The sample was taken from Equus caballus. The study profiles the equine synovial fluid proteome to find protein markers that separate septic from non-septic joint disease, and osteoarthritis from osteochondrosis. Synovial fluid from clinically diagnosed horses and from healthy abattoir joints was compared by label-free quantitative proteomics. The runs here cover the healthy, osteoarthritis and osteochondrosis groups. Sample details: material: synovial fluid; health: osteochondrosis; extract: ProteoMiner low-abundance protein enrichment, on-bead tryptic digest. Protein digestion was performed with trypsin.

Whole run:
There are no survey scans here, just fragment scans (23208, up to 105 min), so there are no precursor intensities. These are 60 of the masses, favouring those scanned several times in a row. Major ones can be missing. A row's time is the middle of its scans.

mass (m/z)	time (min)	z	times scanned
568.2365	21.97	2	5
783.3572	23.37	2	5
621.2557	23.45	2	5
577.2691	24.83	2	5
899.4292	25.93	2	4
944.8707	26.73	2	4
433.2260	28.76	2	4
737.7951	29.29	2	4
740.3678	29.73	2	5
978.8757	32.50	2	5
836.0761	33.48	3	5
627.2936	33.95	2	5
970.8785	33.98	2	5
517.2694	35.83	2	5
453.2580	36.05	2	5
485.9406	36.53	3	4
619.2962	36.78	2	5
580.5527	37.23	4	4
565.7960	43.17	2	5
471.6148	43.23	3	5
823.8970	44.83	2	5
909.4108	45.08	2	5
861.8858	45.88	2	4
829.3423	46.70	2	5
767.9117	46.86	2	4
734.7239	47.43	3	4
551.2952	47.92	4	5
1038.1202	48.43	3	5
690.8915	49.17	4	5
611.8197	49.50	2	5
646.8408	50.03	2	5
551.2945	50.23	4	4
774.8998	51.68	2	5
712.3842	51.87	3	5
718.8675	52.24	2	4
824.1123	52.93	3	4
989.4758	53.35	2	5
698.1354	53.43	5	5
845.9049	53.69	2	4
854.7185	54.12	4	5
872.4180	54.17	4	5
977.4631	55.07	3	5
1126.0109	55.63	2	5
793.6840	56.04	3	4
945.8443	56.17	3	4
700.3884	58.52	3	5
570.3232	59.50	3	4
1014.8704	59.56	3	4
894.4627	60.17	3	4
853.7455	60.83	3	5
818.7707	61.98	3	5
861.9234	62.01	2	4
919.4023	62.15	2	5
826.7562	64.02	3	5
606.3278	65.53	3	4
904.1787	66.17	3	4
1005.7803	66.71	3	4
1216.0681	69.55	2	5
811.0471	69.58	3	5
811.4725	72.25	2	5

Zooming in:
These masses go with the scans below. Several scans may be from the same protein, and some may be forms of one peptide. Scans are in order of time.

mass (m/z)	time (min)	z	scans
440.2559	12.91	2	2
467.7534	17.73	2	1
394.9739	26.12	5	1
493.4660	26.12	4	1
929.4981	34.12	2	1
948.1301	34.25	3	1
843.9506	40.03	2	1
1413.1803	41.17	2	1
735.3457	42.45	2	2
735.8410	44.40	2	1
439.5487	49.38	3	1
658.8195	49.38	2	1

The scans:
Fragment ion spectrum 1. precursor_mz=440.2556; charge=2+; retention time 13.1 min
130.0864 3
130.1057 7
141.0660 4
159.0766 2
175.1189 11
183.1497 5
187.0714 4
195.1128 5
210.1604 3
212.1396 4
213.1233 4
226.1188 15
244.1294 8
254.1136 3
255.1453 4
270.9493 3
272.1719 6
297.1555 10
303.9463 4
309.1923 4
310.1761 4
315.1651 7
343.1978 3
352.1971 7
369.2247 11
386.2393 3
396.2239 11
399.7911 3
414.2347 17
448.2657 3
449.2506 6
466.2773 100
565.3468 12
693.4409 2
Assignments: 175.1189 y1, 272.1719 y2, 369.2247 y3, 466.2773 y4, 565.3468 y5, 693.4409 y6, 187.0714 b2, 315.1651 b3, 414.2347 b4, 255.1453 y2-NH3, 352.1971 y3-NH3, 448.2657 y4-H2O, 449.2506 y4-NH3, 297.1555 b3-H2O, 396.2239 b4-H2O, 159.0766 a2, 386.2393 a4, 195.1128 PP internal, 244.1294 DK internal, 343.1978 DKV internal
Putative peptide: ADKVPPPR
ID confidence: near certain

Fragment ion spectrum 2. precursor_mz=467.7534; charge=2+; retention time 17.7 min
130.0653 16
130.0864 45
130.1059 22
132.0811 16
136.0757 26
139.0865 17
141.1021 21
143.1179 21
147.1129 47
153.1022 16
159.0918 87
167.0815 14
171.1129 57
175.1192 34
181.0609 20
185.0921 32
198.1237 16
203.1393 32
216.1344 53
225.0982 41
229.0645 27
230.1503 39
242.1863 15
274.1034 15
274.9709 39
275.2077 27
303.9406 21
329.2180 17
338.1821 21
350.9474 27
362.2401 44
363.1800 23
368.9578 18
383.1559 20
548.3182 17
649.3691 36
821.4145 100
Assignments: 147.1129 y1, 275.2077 y2, 362.2401 y3, 548.3182 y4, 649.3691 y5, 821.4145 y7, 171.1129 b2, 130.0864 y1-NH3, 153.1022 b2-H2O, 143.1179 a2, 198.1237 SK-H2O internal, 216.1344 SK internal, 274.1034 GDT internal, 159.0918 imm(W)
Putative peptide: IGDTWSKK
ID confidence: near certain

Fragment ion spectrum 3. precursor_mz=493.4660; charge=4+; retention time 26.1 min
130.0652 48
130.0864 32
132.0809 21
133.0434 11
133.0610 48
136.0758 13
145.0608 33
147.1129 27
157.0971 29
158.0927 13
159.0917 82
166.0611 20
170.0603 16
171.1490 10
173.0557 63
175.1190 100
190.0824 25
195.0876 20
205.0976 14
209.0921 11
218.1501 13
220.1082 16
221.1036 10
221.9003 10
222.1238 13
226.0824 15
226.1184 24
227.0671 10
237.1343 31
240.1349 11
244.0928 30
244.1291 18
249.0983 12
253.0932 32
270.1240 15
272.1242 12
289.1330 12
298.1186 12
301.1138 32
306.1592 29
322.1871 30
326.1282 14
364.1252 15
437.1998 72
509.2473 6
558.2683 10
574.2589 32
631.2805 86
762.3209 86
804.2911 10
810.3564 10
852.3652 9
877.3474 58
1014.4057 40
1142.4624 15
Assignments: 175.1190 y1, 306.1592 y2, 437.1998 y3, 574.2589 y4, 631.2805 y5, 762.3209 y6, 877.3474 y7, 1014.4057 y8, 1142.4624 y9, 157.0971 b2, 272.1242 b3, 158.0927 y1-NH3, 289.1330 y2-NH3, 244.1291 a3, 145.0608 GD-CO internal, 173.0557 GD internal, 195.0876 GH internal, 244.0928 DQ internal, 253.0932 HD internal, 301.1138 GDQ internal, 326.1282 MGH internal, 509.2473 DKQH internal, 558.2683 QWDK internal, 159.0917 imm(W)
Putative peptide: VGDQWDKQHDMGHMMR
ID confidence: near certain

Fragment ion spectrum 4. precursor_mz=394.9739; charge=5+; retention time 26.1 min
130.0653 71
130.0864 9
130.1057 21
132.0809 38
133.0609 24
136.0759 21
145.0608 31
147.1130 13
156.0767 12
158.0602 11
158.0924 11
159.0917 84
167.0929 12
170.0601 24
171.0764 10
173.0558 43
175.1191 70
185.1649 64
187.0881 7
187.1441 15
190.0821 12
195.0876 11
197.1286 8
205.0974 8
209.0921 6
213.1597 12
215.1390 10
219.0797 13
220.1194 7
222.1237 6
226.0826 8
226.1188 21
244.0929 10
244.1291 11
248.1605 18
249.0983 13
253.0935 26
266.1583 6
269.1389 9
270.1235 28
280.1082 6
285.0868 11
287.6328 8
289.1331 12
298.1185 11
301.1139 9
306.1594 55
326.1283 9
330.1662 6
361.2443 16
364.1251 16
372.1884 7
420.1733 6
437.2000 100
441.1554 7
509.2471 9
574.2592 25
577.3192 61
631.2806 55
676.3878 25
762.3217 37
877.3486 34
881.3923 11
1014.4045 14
The same neutral mass as scan 3, in a different charge state and at about the same time. The peaks in common include scan 3's y1, y2, y3, y4, y5, y6, y7 and y8.
Assignments: 175.1191 y1, 306.1594 y2, 437.2000 y3, 574.2592 y4, 287.6328 y4²⁺, 631.2806 y5, 762.3217 y6, 877.3486 y7, 1014.4045 y8, 158.0924 y1-NH3, 289.1331 y2-NH3, 420.1733 y3-NH3, 244.1291 a3, 301.1139 GDQ internal, 326.1283 MGH internal, 372.1884 DKQ internal, 441.1554 HDMG internal, 509.2471 DKQH internal, 159.0917 imm(W)
Putative peptide: VGDQWDKQHDMGHMMR
ID confidence: near certain

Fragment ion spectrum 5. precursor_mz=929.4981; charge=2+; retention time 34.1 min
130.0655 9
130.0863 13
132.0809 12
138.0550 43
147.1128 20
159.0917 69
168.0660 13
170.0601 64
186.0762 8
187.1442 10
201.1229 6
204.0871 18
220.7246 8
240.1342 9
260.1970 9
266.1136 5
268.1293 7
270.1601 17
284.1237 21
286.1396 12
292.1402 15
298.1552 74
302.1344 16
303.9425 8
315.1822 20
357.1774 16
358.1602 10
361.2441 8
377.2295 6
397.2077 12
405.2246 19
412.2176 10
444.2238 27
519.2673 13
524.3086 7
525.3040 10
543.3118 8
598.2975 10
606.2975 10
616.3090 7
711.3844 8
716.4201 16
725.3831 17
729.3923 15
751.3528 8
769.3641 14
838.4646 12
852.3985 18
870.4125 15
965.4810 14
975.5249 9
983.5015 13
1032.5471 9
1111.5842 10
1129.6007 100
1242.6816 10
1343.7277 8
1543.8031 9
Assignments: 147.1128 y1, 260.1970 y2, 361.2441 y3, 524.3086 y4, 725.3831 y6, 838.4646 y7, 975.5249 y8, 1032.5471 y9, 1129.6007 y10, 1242.6816 y11, 1343.7277 y12, 1543.8031 y14, 315.1822 b2, 444.2238 b3, 616.3090 b5, 729.3923 b6, 130.0863 y1-NH3, 1111.5842 y10-H2O, 298.1552 b2-NH3, 598.2975 b5-H2O, 711.3844 b6-H2O, 284.1237 EAT-H2O internal, 292.1402 PGH internal, 302.1344 EAT internal, 405.2246 IPGH internal, 519.2673 PGHLN internal, 606.2975 PGHLNS internal, 159.0917 imm(W)
Putative peptide: WKEATIPGHLNSYTIK
ID confidence: near certain

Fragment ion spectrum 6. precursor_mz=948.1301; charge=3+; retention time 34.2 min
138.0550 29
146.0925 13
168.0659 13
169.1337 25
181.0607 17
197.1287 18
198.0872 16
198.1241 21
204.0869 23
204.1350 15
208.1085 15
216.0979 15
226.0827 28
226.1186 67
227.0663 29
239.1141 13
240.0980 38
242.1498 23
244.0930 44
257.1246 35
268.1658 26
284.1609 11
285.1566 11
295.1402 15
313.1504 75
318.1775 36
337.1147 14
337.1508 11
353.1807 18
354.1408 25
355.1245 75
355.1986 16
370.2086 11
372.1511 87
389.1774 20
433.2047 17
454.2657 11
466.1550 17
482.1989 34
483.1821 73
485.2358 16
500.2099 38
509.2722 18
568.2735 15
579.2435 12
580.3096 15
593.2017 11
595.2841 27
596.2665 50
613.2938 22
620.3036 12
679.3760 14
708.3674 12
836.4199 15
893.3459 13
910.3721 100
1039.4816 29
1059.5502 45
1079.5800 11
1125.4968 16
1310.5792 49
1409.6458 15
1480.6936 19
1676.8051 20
Assignments: 204.1350 y2, 318.1775 y3, 433.2047 y4, 596.2665 y5, 910.3721 y8, 1125.4968 y10, 1310.5792 y12, 1409.6458 y13, 1480.6936 y14, 1676.8051 y16, 244.0930 b2, 372.1511 b3, 500.2099 b4, 613.2938 b5, 579.2435 y5-NH3, 893.3459 y8-NH3, 226.0827 b2-H2O, 227.0663 b2-NH3, 354.1408 b3-H2O, 355.1245 b3-NH3, 482.1989 b4-H2O, 483.1821 b4-NH3, 595.2841 b5-H2O, 708.3674 b6-H2O, 836.4199 b7-H2O, 216.0979 a2, 169.1337 PV-CO internal, 197.1287 PV internal, 198.1241 QP-CO internal, 226.1186 QP internal, 242.1498 QI internal, 257.1246 QQ internal, 268.1658 PVA internal, 284.1609 SPV internal, 285.1566 VGQ internal, 295.1402 PQS-H2O internal, 313.1504 PQS internal, 355.1986 SPVA internal, 370.2086 QQI internal, 485.2358 DQQI internal, 509.2722 PQSPV internal, 580.3096 PQSPVA internal, 593.2017 PGC[+57.0215]YD internal
Putative peptide: QDQQIIQPQSPVAVGQSKPGC[+57.0215]YDNGK
ID confidence: near certain

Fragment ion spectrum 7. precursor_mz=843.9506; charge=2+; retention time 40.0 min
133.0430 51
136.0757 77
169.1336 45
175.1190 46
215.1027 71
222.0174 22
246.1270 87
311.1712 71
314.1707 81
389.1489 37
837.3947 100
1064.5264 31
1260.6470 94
Assignments: 175.1190 y1, 837.3947 y7, 1064.5264 y9, 1260.6470 y11, 215.1027 b2, 314.1707 b3, 311.1712 PVN internal
Putative peptide: VDVLPVNLPGEH[+57.0215]GQR
ID confidence: long shot
Alternatives: VDVLPVNLPGE[+57.0215]HGQR - long shot
Same sequence; the site is what is uncertain.

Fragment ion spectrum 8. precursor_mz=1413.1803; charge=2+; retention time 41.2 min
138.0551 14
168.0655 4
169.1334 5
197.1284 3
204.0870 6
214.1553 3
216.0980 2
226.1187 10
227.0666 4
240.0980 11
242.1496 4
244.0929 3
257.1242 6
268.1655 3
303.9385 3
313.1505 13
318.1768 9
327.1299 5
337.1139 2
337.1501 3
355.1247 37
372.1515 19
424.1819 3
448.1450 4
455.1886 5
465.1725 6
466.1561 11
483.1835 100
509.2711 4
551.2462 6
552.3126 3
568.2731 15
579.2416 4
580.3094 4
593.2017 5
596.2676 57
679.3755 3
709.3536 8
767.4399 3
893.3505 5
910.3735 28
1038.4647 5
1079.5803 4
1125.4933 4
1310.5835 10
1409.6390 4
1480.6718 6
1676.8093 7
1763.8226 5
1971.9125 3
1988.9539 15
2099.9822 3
Compared with scan 6, this peptide measures about 17.02 Da lighter. The peaks in common include that scan's y3, y8, y10, y12, y13, y14 and y16. Shifted by that mass: that scan's b2 to 227.0666, b3 to 355.1247, b4 to 483.1835, b5 to 596.2676.
Assignments: 318.1768 y3, 910.3735 y8, 1038.4647 y9, 1125.4933 y10, 1310.5835 y12, 1409.6390 y13, 1480.6718 y14, 1676.8093 y16, 1763.8226 y17, 1988.9539 y19, 227.0666 b2, 355.1247 b3, 483.1835 b4, 596.2676 b5, 709.3536 b6, 893.3505 y8-NH3, 1971.9125 y19-NH3, 2099.9822 y20-NH3, 337.1139 b3-H2O, 465.1725 b4-H2O, 466.1561 b4-NH3, 579.2416 b5-NH3, 327.1299 a3, 455.1886 a4, 568.2731 a5, 169.1334 PV-CO internal, 197.1284 PV internal, 214.1553 QI-CO internal, 216.0980 QS internal, 226.1187 QP internal, 242.1496 QI internal, 244.0929 DQ internal, 257.1242 QQ internal, 268.1655 PVA internal, 313.1505 PQS internal, 372.1515 DQQ internal, 509.2711 PQSPV internal, 552.3126 PVAVGQ internal, 580.3094 PQSPVA internal, 593.2017 PGC[+57.0215]YD internal
Putative peptide: [-17.0265]-QDQQIIQPQSPVAVGQSKPGC[+57.0215]YDNGK
ID confidence: very likely

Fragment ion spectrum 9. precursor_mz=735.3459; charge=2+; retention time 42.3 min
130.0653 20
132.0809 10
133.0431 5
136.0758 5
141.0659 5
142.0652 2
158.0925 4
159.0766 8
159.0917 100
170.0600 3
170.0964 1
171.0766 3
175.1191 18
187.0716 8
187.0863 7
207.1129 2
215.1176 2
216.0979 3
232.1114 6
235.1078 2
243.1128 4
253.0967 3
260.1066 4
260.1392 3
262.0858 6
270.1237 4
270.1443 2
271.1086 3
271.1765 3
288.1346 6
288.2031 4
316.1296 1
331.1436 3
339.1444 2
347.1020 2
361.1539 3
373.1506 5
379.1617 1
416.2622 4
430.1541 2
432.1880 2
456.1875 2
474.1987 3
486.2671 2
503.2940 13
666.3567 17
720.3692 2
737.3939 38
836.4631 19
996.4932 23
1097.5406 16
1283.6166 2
Assignments: 175.1191 y1, 288.2031 y2, 416.2622 y3, 503.2940 y4, 666.3567 y5, 737.3939 y6, 836.4631 y7, 996.4932 y8, 1097.5406 y9, 1283.6166 y10, 187.0716 b2, 373.1506 b3, 474.1987 b4, 158.0925 y1-NH3, 271.1765 y2-NH3, 486.2671 y4-NH3, 720.3692 y6-NH3, 456.1875 b4-H2O, 159.0766 a2, 207.1129 AY-CO internal, 216.0979 SQ internal, 232.1114 C[+57.0215]V-CO internal, 235.1078 AY internal, 260.1066 C[+57.0215]V internal, 260.1392 WT-CO internal, 262.0858 TC[+57.0215] internal, 270.1237 WT-H2O internal, 288.1346 WT internal, 316.1296 EW internal, 331.1436 C[+57.0215]VA internal, 361.1539 TC[+57.0215]V internal, 379.1617 YSQ internal, 432.1880 TC[+57.0215]VA internal, 133.0431 imm(C(cam)), 136.0758 imm(Y), 159.0917 imm(W)
Putative peptide: GEWTC[+57.0215]VAYSQLR
ID confidence: near certain

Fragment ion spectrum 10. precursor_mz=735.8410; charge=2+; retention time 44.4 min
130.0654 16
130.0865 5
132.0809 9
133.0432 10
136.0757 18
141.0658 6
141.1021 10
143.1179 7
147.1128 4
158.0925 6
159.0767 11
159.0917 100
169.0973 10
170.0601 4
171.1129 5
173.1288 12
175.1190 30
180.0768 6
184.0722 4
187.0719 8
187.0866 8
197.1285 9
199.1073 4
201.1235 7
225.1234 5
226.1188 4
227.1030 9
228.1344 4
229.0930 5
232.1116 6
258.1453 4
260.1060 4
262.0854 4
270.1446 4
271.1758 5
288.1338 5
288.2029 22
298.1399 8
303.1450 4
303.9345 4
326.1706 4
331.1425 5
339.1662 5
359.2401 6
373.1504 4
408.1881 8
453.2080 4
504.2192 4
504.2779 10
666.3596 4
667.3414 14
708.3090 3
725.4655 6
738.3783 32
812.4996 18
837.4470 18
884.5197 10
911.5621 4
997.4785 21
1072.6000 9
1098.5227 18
Compared with scan 9, the neutral mass is about 0.99 Da heavier. The peaks in common include scan 9's b2, b3, y1 and y2. Shifted by that mass: scan 9's y4 to 504.2779, y5 to 667.3414, y6 to 738.3783, y7 to 837.4470, y8 to 997.4785.
Assignments: 175.1190 y1, 288.2029 y2, 504.2779 y4, 667.3414 y5, 738.3783 y6, 837.4470 y7, 997.4785 y8, 1098.5227 y9, 187.0719 b2, 373.1504 b3, 158.0925 y1-NH3, 271.1758 y2-NH3, 159.0767 a2, 143.1179 VA-CO internal, 171.1129 VA internal, 232.1116 C[+57.0215]V-CO internal, 260.1060 C[+57.0215]V internal, 262.0854 TC[+57.0215] internal, 288.1338 WT internal, 331.1425 C[+57.0215]VA internal, 133.0432 imm(C(cam)), 136.0757 imm(Y), 159.0917 imm(W)
Putative peptide: GEWTC[+57.0215]VAYSQ[+0.9840]LR
ID confidence: near certain

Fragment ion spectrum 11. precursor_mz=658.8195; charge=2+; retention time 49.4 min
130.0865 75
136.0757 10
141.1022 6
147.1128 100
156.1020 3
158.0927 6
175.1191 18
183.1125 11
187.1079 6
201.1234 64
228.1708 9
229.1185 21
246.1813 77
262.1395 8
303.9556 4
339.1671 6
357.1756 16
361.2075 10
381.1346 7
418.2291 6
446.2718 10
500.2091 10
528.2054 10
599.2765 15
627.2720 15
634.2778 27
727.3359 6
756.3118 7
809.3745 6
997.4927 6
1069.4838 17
Assignments: 147.1128 y1, 246.1813 y2, 361.2075 y3, 381.1346 b3, 528.2054 b4, 627.2720 b5, 756.3118 b6, 130.0865 y1-NH3, 228.1708 y2-H2O, 500.2091 a4, 599.2765 a5, 183.1125 VT-H2O internal, 201.1234 VT internal, 229.1185 VE internal
Putative peptide: DLQFVEVTDVK with an aluminium ion in place of three protons (+23.958 Da) (unlocalised)
ID confidence: very likely

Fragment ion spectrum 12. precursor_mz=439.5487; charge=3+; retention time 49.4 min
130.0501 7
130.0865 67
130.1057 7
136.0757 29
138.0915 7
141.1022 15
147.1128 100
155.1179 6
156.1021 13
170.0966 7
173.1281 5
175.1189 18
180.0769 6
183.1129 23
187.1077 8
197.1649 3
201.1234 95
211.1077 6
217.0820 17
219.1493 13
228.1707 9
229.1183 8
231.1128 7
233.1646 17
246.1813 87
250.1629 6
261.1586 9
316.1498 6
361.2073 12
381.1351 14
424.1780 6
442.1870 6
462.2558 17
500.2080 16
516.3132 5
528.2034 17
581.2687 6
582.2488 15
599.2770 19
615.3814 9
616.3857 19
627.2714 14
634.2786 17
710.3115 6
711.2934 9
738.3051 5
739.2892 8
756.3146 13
Same neutral mass as scan 11, at another charge and at about the same time. Recurring here: that scan's b3, b4, b5, b6, y1, y2 and y3.
Assignments: 147.1128 y1, 246.1813 y2, 361.2073 y3, 462.2558 y4, 381.1351 b3, 528.2034 b4, 627.2714 b5, 756.3146 b6, 130.0865 y1-NH3, 228.1707 y2-H2O, 738.3051 b6-H2O, 739.2892 b6-NH3, 500.2080 a4, 599.2770 a5, 173.1281 VT-CO internal, 183.1129 VT-H2O internal, 201.1234 VT internal, 211.1077 VE-H2O internal, 217.0820 TD internal, 229.1183 VE internal, 316.1498 VTD internal
Putative peptide: DLQFVEVTDVK + an aluminium ion in place of three protons (+23.958 Da) (site open)
ID confidence: very likely

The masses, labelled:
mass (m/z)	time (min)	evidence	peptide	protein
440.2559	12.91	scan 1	ADKVPPPR	FN1
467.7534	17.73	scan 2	IGDTWSKK	FN1
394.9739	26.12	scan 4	VGDQWDKQHDMGHMMR	FN1
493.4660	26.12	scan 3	VGDQWDKQHDMGHMMR	FN1
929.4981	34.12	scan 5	WKEATIPGHLNSYTIK	FN1
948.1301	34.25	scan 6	QDQQIIQPQSPVAVGQSKPGC[+57.0215]YDNGK	FN1
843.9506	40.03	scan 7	VDVLPVNLPGEH[+57.0215]GQR (only a guess)	FN1, if the peptide is right
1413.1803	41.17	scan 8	[-17.0265]-QDQQIIQPQSPVAVGQSKPGC[+57.0215]YDNGK	FN1
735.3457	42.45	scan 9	GEWTC[+57.0215]VAYSQLR	FN1
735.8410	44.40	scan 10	GEWTC[+57.0215]VAYSQ[+0.9840]LR	FN1
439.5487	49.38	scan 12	DLQFVEVTDVK, carrying an aluminium ion in place of three protons (+23.958 Da) at an undetermined site	FN1
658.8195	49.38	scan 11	DLQFVEVTDVK with an aluminium ion in place of three protons (+23.958 Da); the site is not settled	FN1

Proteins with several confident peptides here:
- Scans 1, 2, 3, 4, 5, 6, 8, 9, 10, 11 and 12: 7 peptides of Fibronectin (FN1, Q28377). These scans cover residues 32-57, 242-249, 480-495, 504-515, 654-669 and 904-922 of its 2477 residues. Scan 7 may belong here too.